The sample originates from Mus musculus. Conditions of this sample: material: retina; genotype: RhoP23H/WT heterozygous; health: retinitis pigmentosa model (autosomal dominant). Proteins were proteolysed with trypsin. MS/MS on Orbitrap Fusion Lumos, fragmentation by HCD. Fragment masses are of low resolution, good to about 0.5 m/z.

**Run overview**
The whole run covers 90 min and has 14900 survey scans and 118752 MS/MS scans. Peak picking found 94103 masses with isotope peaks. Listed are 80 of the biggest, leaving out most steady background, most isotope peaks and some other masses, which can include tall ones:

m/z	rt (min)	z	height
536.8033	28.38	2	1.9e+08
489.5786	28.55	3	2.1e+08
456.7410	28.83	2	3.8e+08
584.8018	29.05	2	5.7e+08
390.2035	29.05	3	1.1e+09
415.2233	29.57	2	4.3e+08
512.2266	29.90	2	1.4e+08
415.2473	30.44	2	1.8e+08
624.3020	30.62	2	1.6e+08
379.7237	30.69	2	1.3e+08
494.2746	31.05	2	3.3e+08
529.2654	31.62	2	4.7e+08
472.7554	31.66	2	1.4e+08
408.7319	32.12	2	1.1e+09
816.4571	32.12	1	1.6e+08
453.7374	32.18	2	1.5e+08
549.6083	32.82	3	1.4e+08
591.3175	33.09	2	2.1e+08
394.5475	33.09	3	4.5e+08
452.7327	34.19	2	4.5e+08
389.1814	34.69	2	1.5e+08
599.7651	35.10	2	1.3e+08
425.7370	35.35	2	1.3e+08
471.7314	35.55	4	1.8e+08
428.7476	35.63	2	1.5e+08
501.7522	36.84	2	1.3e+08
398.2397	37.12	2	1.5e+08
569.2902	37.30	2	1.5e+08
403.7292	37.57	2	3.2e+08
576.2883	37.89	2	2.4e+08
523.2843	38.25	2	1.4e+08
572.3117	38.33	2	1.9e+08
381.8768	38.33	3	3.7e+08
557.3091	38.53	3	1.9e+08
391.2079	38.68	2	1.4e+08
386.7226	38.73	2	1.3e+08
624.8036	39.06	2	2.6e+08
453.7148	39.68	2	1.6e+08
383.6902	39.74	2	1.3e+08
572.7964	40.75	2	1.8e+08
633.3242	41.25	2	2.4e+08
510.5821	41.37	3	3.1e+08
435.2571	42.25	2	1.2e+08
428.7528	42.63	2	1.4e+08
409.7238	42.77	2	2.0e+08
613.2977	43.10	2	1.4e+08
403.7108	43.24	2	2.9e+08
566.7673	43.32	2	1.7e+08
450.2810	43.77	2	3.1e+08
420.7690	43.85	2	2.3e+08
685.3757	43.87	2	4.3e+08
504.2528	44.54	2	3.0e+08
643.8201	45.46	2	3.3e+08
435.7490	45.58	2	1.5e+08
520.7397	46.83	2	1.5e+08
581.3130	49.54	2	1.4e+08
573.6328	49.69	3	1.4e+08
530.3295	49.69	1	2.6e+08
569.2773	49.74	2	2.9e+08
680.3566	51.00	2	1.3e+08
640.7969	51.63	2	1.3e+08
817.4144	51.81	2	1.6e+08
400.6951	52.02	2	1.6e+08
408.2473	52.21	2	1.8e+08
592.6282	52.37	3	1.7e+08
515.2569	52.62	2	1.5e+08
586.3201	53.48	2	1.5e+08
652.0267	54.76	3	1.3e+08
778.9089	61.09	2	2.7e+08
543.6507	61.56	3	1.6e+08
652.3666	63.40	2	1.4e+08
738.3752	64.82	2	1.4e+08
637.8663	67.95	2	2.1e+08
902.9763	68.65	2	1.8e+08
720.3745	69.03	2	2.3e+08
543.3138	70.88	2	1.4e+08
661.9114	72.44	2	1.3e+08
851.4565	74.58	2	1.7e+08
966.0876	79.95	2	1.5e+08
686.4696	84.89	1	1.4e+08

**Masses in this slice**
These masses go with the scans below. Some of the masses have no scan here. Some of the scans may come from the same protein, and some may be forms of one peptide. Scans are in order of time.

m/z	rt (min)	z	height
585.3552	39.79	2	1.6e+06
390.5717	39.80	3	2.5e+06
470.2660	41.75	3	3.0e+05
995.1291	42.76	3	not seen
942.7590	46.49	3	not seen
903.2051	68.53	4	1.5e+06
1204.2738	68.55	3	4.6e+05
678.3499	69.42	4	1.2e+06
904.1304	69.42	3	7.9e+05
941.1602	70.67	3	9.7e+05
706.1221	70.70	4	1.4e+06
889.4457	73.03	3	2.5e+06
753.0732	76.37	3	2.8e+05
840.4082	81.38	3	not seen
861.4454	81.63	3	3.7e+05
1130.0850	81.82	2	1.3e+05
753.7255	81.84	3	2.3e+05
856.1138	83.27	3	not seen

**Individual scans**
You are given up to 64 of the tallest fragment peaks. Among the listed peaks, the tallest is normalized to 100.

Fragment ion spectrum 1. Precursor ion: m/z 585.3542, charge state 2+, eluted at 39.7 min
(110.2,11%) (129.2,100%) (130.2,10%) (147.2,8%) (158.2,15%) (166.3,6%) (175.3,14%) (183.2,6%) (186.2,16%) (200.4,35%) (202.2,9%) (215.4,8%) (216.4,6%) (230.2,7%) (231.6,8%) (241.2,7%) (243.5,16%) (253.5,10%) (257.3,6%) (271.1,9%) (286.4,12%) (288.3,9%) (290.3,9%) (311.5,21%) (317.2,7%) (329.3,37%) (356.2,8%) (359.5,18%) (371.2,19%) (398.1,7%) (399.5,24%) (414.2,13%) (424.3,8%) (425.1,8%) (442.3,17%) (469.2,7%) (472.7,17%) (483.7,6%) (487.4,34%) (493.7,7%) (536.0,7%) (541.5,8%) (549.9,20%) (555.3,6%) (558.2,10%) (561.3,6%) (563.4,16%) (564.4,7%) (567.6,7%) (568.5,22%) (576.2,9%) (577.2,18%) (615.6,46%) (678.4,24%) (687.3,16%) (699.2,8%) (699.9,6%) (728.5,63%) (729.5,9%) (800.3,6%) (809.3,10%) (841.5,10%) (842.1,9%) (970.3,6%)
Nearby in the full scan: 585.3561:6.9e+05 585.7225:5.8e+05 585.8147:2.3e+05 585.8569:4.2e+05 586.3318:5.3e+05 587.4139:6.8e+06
Plausible peptides:
1. AKEILQQALR (secure)
Protein: Retinol-binding protein 3 (Rbp3, P49194)
Labelled peaks: 175.3: y(1) | 288.3: y(2) | 359.5: y(3) | 487.4: y(4) | 615.6: y(5) | 728.5: y(6) | 841.5: y(7) | 549.9: y(9)++ | 200.4: b(2) | 329.3: b(3) | 442.3: b(4) | 555.3: b(5) | 158.2: y(1)-NH3 | 183.2: b(2)-NH3 | 311.5: b(3)-H2O | 424.3: b(4)-H2O | 729.5: y(6) M+1

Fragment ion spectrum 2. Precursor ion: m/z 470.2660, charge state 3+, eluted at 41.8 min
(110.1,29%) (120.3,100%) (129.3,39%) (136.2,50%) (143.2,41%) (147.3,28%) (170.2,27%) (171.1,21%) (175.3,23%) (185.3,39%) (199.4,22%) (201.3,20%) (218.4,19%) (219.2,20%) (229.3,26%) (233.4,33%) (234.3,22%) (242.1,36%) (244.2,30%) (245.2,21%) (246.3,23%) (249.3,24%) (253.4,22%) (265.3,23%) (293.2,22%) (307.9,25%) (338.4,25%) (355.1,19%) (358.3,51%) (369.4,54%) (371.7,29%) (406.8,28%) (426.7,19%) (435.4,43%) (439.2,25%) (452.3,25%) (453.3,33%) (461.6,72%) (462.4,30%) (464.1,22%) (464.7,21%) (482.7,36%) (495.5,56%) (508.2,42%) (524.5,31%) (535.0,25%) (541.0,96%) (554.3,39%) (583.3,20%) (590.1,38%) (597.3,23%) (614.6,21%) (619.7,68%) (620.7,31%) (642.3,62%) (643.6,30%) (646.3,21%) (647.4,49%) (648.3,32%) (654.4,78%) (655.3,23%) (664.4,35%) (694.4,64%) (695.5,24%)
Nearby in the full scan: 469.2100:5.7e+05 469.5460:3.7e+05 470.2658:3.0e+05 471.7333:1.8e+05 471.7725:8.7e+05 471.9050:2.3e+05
Plausible peptides:
1. IRPQFIGDIHGR (secure)
Protein: Transcription elongation factor A protein-like 1 (Tceal1, Q921P9)
Labelled peaks: 175.3: y(1) | 369.4: y(3) | 597.3: y(5) | 654.4: y(6) | 219.2: y(6)+++ | 495.5: b(4) | 642.3: b(5) | 253.4: b(2)-NH3 | 110.1: immonium H | 120.3: immonium F | 655.3: y(6) M+1

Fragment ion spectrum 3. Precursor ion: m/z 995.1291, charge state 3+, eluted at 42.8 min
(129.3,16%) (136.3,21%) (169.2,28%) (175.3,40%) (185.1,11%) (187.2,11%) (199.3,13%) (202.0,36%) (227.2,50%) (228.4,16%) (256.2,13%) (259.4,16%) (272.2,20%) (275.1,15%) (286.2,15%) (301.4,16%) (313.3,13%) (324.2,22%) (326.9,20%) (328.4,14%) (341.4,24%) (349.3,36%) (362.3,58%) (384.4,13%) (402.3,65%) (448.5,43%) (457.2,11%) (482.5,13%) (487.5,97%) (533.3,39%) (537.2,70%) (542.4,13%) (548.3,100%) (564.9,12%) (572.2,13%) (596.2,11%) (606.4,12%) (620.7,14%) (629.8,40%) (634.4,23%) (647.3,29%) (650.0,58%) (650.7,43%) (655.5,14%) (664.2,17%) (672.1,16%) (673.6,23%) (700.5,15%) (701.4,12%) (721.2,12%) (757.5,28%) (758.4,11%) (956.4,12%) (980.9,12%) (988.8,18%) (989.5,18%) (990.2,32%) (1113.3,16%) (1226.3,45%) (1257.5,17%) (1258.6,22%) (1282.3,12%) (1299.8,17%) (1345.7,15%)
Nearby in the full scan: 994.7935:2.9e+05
Plausible peptides:
1. DSSSRPETGPNESPAATPEVPTEEDARR as its M+1 isotope (uncertain)
2. DSSSRPETGPN[+0.9840]ESPAATPEVPTEEDARR (outside chance)
Protein: Retinol-binding protein 3 (Rbp3, P49194), if the peptide is right
Labelled peaks, taking the likeliest candidate: 175.3: y(1) | 402.3: y(3) | 202.0: y(3)++ | 259.4: y(4)++ | 487.5: y(8)++ | 537.2: y(9)++ | 650.0: y(11)++ | 700.5: y(12)++ | 533.3: b(5) | 564.9: b(11)++ | 1257.5: b(12) | 721.2: b(14)++ | 313.3: y(2)-H2O | 384.4: y(3)-H2O | 185.1: b(2)-H2O | 272.2: b(3)-H2O | 1282.3: b(25)-H2O++ | 988.8: prec-H2O+++

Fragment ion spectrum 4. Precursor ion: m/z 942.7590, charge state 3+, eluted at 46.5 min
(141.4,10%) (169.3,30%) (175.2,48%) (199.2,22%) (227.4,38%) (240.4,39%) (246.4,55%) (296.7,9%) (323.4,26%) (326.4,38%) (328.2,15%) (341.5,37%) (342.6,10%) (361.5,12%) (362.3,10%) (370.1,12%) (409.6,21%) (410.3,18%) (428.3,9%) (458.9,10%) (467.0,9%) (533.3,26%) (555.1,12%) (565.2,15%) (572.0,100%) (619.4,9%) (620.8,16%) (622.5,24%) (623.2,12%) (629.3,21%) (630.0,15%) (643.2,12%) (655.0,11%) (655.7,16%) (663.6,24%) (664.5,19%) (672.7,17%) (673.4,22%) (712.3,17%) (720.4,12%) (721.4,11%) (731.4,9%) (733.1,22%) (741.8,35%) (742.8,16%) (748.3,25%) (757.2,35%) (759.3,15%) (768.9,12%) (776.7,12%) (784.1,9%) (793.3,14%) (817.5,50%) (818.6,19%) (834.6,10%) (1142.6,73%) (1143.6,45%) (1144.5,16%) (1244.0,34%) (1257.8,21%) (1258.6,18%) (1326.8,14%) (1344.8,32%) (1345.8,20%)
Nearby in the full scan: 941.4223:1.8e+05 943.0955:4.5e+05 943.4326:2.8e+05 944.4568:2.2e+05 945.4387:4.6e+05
Plausible peptides:
1. DSSSRPETGPNESPAATPEVPTEEDAR (secure)
Protein: Retinol-binding protein 3 (Rbp3, P49194)
Labelled peaks: 246.4: y(2) | 361.5: y(3) | 619.4: y(5) | 720.4: y(6) | 817.5: y(7) | 409.6: y(7)++ | 458.9: y(8)++ | 1142.6: y(10) | 572.0: y(10)++ | 1244.0: y(11) | 622.5: y(11)++ | 741.8: y(14)++ | 533.3: b(5) | 759.3: b(7) | 565.2: b(11)++ | 1257.8: b(12) | 1344.8: b(13) | 757.2: b(15)++ | 733.1: y(14)-H2O++ | 776.7: y(15)-H2O++ | 175.2: y(1) or a(2) | 1326.8: b(26)++ or b(13)-H2O | 818.6: y(7) M+1 | 1143.6: y(10) M+1 | 1258.6: b(12) M+1 | 1345.8: b(13) M+1

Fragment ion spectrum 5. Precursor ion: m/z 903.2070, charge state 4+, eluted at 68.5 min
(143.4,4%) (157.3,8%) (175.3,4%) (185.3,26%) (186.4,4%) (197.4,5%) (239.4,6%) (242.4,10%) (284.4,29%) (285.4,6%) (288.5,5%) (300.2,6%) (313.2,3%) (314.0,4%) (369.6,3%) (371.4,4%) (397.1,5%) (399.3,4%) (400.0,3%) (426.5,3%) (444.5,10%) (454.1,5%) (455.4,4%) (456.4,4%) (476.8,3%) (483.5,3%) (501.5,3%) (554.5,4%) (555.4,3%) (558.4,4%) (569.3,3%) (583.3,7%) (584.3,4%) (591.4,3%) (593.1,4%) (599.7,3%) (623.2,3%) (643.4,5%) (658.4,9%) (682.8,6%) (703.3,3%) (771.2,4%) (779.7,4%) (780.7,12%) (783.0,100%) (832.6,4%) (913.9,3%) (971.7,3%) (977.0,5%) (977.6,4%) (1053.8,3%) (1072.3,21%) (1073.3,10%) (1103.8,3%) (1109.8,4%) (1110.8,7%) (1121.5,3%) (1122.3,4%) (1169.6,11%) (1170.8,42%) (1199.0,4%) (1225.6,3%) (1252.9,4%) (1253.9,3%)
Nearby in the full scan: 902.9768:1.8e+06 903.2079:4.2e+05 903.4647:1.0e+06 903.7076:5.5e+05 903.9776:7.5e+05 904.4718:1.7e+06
Plausible peptides:
1. ALVIGEVTSGGC[+57.0215]QPPQTYHVDDTHLYITIPTAR (secure)
Protein: Retinol-binding protein 3 (Rbp3, P49194)
Labelled peaks: 175.3: y(1) | 444.5: y(4) | 658.4: y(6) | 1169.6: y(20)++ | 185.3: b(2) | 284.4: b(3) | 583.3: b(6) | 1072.3: y(29)+++ or y(18)++

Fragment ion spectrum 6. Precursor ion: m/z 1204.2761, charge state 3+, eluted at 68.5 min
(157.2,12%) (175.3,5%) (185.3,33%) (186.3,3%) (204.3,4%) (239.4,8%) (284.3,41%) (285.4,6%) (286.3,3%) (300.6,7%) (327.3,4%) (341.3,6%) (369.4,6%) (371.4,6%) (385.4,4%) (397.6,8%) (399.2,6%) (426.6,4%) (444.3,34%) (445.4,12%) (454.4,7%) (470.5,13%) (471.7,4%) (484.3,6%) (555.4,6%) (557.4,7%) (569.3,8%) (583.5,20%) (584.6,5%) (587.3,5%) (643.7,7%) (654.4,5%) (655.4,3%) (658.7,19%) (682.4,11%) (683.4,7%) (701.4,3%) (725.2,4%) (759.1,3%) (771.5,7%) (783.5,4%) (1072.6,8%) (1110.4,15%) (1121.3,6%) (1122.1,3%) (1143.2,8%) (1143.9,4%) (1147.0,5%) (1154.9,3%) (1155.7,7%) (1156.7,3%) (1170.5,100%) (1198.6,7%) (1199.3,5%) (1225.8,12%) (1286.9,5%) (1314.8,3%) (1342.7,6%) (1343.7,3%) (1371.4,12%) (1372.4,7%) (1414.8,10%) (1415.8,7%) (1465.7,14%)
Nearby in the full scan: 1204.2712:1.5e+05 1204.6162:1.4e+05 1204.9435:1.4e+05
Plausible peptides: no peptide assigned

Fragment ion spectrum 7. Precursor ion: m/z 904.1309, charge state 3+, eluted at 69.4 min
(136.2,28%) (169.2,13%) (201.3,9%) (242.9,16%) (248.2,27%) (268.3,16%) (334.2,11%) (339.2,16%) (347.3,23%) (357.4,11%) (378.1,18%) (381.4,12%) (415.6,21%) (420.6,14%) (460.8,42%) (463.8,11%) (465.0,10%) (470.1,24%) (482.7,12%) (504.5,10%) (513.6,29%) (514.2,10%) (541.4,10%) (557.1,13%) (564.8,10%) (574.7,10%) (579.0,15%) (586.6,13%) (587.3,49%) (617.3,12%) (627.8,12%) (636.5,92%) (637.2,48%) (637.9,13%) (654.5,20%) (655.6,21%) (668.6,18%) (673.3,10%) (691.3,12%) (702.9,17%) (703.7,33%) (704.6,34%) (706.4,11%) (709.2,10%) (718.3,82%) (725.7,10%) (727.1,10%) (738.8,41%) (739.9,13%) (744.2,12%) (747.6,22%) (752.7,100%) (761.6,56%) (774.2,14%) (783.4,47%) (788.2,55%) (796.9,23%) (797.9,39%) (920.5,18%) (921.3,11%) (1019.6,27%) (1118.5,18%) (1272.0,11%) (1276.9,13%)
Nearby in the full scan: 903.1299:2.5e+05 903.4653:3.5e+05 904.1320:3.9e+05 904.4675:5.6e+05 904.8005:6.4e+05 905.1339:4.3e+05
Plausible peptides:
1. VPGLLHHLASMDYSAVVSEEDLVTK (secure)
Protein: Retinol-binding protein 3 (Rbp3, P49194)
Labelled peaks: 248.2: y(2) | 347.3: y(3) | 704.6: y(6) | 920.5: y(8) | 1019.6: y(9) | 1118.5: y(10) | 1276.9: y(12) | 617.3: b(6) | 470.1: b(9)++ | 513.6: b(10)++ | 579.0: b(11)++ | 636.5: b(12)++ | 718.3: b(13)++ | 761.6: b(14)++ | 796.9: b(15)++ | 709.2: b(13)-H2O++ | 752.7: b(14)-H2O++ | 788.2: b(15)-H2O++ | 169.2: a(2) | 136.2: immonium Y

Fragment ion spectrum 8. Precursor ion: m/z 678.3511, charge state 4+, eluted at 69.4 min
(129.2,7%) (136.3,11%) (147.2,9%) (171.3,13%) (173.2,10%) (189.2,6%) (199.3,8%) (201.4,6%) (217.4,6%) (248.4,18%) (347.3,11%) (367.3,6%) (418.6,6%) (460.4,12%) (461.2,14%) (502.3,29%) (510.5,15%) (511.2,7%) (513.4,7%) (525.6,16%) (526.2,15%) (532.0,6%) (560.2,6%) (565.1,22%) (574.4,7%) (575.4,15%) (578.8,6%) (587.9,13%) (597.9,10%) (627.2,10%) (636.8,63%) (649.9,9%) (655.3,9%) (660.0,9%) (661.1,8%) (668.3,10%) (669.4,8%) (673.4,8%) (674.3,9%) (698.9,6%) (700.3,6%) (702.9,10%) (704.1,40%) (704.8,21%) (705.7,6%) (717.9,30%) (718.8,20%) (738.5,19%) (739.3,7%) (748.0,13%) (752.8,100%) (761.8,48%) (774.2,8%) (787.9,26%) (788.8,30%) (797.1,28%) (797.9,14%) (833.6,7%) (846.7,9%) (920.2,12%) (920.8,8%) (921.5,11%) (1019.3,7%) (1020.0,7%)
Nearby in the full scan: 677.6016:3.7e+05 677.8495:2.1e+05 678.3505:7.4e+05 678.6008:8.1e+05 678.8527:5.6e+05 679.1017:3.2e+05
Same neutral mass as scan 7, at another charge and at about the same time. Recurring here: that scan's b(10)++, b(12)++, b(13)++, b(14)++, b(15)++, y(2) and y(3).
Plausible peptides:
1. VPGLLHHLASMDYSAVVSEEDLVTK (secure)
Protein: Retinol-binding protein 3 (Rbp3, P49194)
Labelled peaks: 147.2: y(1) | 248.4: y(2) | 347.3: y(3) | 460.4: y(4) | 575.4: y(5) | 704.1: y(6) | 833.6: y(7) | 510.5: y(9)++ | 560.2: y(10)++ | 698.9: y(19)+++ | 367.3: b(4) | 513.4: b(10)++ | 636.8: b(12)++ | 717.9: b(13)++ | 761.8: b(14)++ | 797.1: b(15)++ | 846.7: b(16)++ | 597.9: b(17)+++ | 788.8: b(22)+++ | 129.2: y(1)-H2O | 752.8: b(14)-H2O++ | 787.9: b(15)-H2O++ | 674.3: prec-H2O++++ | 136.3: immonium Y

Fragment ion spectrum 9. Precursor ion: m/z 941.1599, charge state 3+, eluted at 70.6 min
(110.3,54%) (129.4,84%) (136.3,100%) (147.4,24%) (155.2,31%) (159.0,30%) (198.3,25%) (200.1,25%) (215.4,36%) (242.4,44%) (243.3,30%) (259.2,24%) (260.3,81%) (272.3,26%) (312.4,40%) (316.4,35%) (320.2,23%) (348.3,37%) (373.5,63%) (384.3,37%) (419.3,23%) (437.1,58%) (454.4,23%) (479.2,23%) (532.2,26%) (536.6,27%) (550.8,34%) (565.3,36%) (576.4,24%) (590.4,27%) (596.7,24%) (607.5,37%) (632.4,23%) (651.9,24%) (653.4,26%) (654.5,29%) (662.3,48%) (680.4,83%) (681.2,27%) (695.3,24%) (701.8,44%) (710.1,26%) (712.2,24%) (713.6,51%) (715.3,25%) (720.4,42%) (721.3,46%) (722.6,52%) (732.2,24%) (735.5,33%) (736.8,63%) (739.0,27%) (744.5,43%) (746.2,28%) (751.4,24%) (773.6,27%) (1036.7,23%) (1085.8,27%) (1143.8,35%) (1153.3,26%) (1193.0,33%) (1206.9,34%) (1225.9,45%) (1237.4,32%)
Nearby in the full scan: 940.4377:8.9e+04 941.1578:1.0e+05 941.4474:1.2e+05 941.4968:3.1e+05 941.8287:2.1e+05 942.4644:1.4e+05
Plausible peptides:
1. YSADKDVVVLTSGHTGGVAEDIAYILK (probable)
Protein: Retinol-binding protein 3 (Rbp3, P49194)
Labelled peaks: 147.4: y(1) | 260.3: y(2) | 373.5: y(3) | 536.6: y(4) | 607.5: y(5) | 720.4: y(6) | 1193.0: y(23)++ | 437.1: b(4) | 565.3: b(5) | 680.4: b(6) | 736.8: b(14)++ | 1143.8: b(23)++ | 590.4: y(5)-NH3 | 419.3: b(4)-H2O | 662.3: b(6)-H2O | 751.4: a(7) | 110.3: immonium H | 136.3: immonium Y | 681.2: b(6) M+1

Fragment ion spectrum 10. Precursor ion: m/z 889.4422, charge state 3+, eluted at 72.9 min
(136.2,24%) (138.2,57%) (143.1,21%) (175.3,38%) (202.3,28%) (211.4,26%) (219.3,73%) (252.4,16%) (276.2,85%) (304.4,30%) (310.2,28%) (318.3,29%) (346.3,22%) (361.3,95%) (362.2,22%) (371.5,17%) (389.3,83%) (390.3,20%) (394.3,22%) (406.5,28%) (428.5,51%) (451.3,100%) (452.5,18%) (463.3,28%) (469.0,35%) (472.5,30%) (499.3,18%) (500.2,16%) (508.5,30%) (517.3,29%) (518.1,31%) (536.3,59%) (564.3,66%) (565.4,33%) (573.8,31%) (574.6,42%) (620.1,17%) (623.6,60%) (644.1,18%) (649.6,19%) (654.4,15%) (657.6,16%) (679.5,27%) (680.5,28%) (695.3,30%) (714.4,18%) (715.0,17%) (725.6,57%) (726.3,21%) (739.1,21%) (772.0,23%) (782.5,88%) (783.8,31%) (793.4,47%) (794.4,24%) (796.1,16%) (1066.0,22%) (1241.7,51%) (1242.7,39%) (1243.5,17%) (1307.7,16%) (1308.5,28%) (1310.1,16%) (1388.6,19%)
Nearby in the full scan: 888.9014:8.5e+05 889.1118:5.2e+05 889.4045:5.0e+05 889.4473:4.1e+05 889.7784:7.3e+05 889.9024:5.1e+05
Plausible peptides:
1. HNPGGPSSAMPLVLSYFQGPEAGPVR as its M+1 isotope (favoured)
2. HNPGGPSSAMPLVLSYFQ[+0.9840]GPEAGPVR (outside chance)
Protein: Retinol-binding protein 3 (Rbp3, P49194)
Labelled peaks, taking the likeliest candidate: 175.3: y(1) | 371.5: y(3) | 428.5: y(4) | 499.3: y(5) | 725.6: y(7) | 782.5: y(8) | 1307.7: y(12) | 654.4: y(12)++ | 252.4: b(2) | 406.5: b(4) | 463.3: b(5) | 469.0: b(10)++ | 517.3: b(11)++ | 573.8: b(12)++ | 623.6: b(13)++ | 389.3: b(4)-NH3 | 796.1: b(16)-H2O++ | 136.2: immonium Y | 390.3: b(4)-NH3 M+1

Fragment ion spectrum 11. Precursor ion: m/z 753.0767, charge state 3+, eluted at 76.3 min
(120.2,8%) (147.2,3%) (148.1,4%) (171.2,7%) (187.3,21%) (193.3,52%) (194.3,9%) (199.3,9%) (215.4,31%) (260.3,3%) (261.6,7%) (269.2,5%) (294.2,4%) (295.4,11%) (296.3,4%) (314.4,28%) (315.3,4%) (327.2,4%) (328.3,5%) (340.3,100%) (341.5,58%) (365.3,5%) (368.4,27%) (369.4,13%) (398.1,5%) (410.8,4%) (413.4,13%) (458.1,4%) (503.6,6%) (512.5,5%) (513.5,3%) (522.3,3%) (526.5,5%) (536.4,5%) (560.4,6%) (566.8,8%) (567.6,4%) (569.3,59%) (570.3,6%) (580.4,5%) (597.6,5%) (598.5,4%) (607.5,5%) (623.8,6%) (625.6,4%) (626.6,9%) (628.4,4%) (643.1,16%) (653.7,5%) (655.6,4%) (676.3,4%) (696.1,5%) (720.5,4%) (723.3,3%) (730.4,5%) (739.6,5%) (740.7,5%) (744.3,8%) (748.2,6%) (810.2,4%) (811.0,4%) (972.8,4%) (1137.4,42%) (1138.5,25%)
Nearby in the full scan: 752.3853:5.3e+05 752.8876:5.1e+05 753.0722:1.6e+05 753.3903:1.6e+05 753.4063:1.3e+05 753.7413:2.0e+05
Compared with scan 9, the neutral mass is about 564.25 Da lighter. The peaks in common include scan 9's y(1), y(2), y(4), y(5) and y(6).
Plausible peptides:
1. DVVVLTSGHTGGVAEDIAYILK (secure)
Protein: Retinol-binding protein 3 (Rbp3, P49194)
Labelled peaks: 147.2: y(1) | 260.3: y(2) | 536.4: y(4) | 607.5: y(5) | 720.5: y(6) | 744.3: y(14)++ | 972.8: y(19)++ | 215.4: b(2) | 314.4: b(3) | 413.4: b(4) | 526.5: b(5) | 643.1: y(19)-H2O+++ | 187.3: a(2) or y(3)++

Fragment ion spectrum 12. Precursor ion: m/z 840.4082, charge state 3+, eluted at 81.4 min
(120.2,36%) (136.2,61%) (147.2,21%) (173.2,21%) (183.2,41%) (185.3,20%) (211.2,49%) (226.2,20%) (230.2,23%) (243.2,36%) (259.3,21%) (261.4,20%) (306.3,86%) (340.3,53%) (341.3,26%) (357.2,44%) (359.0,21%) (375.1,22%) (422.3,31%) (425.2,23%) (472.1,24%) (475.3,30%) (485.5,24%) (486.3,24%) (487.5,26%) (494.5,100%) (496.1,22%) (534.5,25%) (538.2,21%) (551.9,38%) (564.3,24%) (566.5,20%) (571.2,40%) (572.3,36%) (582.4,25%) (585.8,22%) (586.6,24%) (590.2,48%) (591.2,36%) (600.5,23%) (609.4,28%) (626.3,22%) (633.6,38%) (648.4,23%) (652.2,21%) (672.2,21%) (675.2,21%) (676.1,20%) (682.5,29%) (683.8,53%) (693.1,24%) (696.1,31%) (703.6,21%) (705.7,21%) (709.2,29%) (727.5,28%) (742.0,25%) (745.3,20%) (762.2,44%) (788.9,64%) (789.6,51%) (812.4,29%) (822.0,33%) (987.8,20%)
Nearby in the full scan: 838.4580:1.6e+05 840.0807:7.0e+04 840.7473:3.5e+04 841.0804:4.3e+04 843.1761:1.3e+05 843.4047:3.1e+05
Plausible peptides:
1. IENPNQFVPLYTDPQEVLDMR as its M+1 isotope (outside chance)
2. IENPN[+0.9840]QFVPLYTDPQEVLDMR (outside chance)
3. IENPNQ[+0.9840]FVPLYTDPQEVLDMR (outside chance)
Protein: Beta-adducin (Add2, Q9QYB8), if the peptide is right
Labelled peaks, taking the likeliest candidate: 306.3: y(2) | 211.2: y(3)++ | 534.5: y(4) | 633.6: y(5) | 762.2: y(6) | 494.5: y(8)++ | 551.9: y(9)++ | 683.8: y(11)++ | 788.9: y(13)++ | 243.2: b(2) | 357.2: b(3) | 709.2: b(12)++ | 745.3: y(6)-NH3 | 120.2: immonium F | 136.2: immonium Y

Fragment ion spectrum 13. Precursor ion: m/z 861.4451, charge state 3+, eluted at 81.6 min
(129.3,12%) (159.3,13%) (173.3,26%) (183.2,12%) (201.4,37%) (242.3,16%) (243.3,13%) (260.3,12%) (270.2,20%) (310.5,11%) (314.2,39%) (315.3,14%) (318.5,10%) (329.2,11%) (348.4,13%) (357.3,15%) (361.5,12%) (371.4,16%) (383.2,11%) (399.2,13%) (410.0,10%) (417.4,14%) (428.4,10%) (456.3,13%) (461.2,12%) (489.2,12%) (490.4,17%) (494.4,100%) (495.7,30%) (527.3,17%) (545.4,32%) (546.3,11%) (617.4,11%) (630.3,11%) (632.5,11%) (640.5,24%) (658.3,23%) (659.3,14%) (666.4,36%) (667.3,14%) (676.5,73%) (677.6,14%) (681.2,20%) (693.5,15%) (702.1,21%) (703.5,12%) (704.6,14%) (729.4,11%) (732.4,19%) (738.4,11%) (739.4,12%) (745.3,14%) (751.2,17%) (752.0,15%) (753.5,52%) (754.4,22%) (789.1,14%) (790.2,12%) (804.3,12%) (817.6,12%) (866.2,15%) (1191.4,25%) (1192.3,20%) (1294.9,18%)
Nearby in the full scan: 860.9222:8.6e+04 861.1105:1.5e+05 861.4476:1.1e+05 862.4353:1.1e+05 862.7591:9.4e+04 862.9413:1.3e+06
Plausible peptides:
1. VTSEGALAEM[+15.9949]LGADLQILSGDPHLK as its M+1 isotope (probable)
Protein: Retinol-binding protein 3 (Rbp3, P49194)
Labelled peaks: 260.3: y(2) | 494.4: y(4) | 666.4: y(6) | 753.5: y(7) | 490.4: y(9)++ | 732.4: y(14)++ | 789.1: y(15)++ | 1191.4: y(23)++ | 201.4: b(2) | 417.4: b(4) | 545.4: b(6) | 658.3: b(7) | 729.4: b(8) | 242.3: y(2)-H2O | 183.2: b(2)-H2O | 270.2: b(3)-H2O | 399.2: b(4)-H2O | 456.3: b(5)-H2O | 527.3: b(6)-H2O | 640.5: b(7)-H2O | 173.3: a(2) | 546.3: b(6) M+1 | 667.3: y(6) M+1 | 754.4: y(7) M+1

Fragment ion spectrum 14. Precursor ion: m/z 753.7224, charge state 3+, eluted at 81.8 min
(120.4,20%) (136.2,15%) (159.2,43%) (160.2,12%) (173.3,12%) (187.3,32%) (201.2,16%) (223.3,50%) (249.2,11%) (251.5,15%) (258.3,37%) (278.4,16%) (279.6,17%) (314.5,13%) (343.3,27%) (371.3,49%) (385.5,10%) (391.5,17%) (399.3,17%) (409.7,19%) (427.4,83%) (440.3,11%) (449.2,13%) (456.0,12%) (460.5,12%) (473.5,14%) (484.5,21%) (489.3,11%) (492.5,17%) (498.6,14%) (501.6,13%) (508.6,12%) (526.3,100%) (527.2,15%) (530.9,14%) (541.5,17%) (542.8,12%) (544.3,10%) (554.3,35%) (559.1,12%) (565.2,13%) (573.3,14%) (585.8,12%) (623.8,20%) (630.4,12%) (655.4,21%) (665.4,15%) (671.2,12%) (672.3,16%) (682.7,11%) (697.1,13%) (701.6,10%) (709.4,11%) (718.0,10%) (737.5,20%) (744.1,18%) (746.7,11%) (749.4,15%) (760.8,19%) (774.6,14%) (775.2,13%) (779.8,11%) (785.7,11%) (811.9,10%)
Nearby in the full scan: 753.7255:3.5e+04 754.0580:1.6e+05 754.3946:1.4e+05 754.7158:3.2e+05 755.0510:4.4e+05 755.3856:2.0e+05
Plausible peptides:
1. SVAILTSGVTAGAAEEFTYIMK (secure)
Protein: Retinol-binding protein 3 (Rbp3, P49194)
Labelled peaks: 278.4: y(2) | 391.5: y(3) | 554.3: y(4) | 655.4: y(5) | 630.4: y(11)++ | 187.3: b(2) | 258.3: b(3) | 371.3: b(4) | 484.5: b(5) | 565.2: b(13)++ | 159.2: a(2) | 120.4: immonium F | 136.2: immonium Y

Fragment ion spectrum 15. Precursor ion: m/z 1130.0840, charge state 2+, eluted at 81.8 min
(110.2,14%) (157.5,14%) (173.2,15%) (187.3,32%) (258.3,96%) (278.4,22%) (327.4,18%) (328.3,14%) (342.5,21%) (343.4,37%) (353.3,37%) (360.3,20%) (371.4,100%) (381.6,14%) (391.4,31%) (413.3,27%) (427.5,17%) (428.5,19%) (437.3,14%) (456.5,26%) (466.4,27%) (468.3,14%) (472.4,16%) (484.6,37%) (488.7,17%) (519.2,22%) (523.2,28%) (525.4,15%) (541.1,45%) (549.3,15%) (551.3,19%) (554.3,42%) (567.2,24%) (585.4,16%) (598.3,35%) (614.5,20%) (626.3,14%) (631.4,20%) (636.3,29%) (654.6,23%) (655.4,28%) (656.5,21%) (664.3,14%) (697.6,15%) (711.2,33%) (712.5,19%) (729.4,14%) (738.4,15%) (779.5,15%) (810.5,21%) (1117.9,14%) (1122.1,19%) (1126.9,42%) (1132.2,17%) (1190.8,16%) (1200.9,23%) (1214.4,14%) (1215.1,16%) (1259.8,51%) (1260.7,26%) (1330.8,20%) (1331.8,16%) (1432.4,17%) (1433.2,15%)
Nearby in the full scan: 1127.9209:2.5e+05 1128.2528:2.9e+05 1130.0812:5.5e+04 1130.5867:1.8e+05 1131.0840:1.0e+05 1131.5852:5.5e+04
The same neutral mass as scan 14, at another charge and at about the same time. The peaks in common include that scan's b(2), b(3), b(4), b(5), y(2), y(3), y(4) and y(5).
Plausible peptides:
1. SVAILTSGVTAGAAEEFTYIMK (secure)
Protein: Retinol-binding protein 3 (Rbp3, P49194)
Labelled peaks: 278.4: y(2) | 391.4: y(3) | 554.3: y(4) | 655.4: y(5) | 1259.8: y(11) | 1330.8: y(12) | 187.3: b(2) | 258.3: b(3) | 371.4: b(4) | 484.6: b(5) | 585.4: b(6) | 729.4: b(8) | 353.3: b(4)-H2O | 466.4: b(5)-H2O | 654.6: b(7)-H2O | 810.5: b(9)-H2O | 343.4: a(4) | 456.5: a(5) | 1260.7: y(11) M+1 | 1331.8: y(12) M+1

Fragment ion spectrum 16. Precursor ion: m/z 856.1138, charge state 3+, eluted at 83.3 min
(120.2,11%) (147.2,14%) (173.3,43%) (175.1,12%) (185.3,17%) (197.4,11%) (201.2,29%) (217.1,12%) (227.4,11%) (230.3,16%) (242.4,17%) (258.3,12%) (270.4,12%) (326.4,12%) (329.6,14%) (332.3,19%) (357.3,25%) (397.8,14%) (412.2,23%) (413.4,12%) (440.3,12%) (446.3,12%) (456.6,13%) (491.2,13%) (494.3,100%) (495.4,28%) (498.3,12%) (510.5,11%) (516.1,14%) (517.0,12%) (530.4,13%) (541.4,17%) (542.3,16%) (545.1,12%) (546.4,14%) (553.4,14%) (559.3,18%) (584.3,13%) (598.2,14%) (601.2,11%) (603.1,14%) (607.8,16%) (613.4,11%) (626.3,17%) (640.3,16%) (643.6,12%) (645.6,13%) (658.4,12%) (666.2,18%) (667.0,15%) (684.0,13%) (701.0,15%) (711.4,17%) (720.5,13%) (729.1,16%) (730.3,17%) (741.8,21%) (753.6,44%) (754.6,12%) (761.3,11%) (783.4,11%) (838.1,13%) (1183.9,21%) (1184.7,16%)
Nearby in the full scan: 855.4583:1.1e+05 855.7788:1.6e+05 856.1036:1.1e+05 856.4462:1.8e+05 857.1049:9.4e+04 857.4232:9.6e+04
Plausible peptides:
1. VTSEGALAEMLGADLQILSGDPHLK as its M+1 isotope (favoured)
Protein: Retinol-binding protein 3 (Rbp3, P49194), if the peptide is right
Labelled peaks: 147.2: y(1) | 494.3: y(4) | 666.2: y(6) | 753.6: y(7) | 201.2: b(2) | 545.1: b(6) | 658.4: b(7) | 640.3: b(7)-H2O | 173.3: a(2) | 446.3: y(12)+++ or a(5) | 495.4: y(4) M+1 | 754.6: y(7) M+1

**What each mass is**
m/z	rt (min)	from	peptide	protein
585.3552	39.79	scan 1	AKEILQQALR	Rbp3
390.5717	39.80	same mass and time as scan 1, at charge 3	AKEILQQALR	Rbp3
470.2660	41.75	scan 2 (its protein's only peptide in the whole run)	IRPQFIGDIHGR	Tceal1 (rests on one peptide)
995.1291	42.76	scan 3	DSSSRPETGPNESPAATPEVPTEEDARR as its M+1 isotope (uncertain)	Rbp3, if the peptide is right
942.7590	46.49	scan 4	DSSSRPETGPNESPAATPEVPTEEDAR	Rbp3
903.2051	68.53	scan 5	ALVIGEVTSGGC[+57.0215]QPPQTYHVDDTHLYITIPTAR	Rbp3
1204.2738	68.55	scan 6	unknown	-
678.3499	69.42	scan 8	VPGLLHHLASMDYSAVVSEEDLVTK	Rbp3
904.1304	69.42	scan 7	VPGLLHHLASMDYSAVVSEEDLVTK	Rbp3
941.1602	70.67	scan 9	YSADKDVVVLTSGHTGGVAEDIAYILK	Rbp3
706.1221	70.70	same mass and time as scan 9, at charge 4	YSADKDVVVLTSGHTGGVAEDIAYILK	Rbp3
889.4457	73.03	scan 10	HNPGGPSSAMPLVLSYFQGPEAGPVR as its M+1 isotope (uncertain)	Rbp3
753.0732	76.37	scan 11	DVVVLTSGHTGGVAEDIAYILK	Rbp3
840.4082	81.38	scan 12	IENPNQFVPLYTDPQEVLDMR as its M+1 isotope (only a guess)	Add2, if the peptide is right
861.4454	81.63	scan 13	VTSEGALAEM[+15.9949]LGADLQILSGDPHLK as its M+1 isotope	Rbp3
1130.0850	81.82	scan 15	SVAILTSGVTAGAAEEFTYIMK	Rbp3
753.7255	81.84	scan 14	SVAILTSGVTAGAAEEFTYIMK	Rbp3
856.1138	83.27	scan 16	VTSEGALAEMLGADLQILSGDPHLK as its M+1 isotope (uncertain)	Rbp3, if the peptide is right

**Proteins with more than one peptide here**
- Scans 1, 4, 5, 7, 8, 9, 10, 11, 13, 14 and 15: 9 peptides of Retinol-binding protein 3 (Rbp3, P49194). These scans cover residues 221-247, 347-371, 394-420, 478-503, 973-997, 1136-1157, 1162-1194 and 1224-1233 of its 1234 residues. Scans 3 and 16 may belong here too.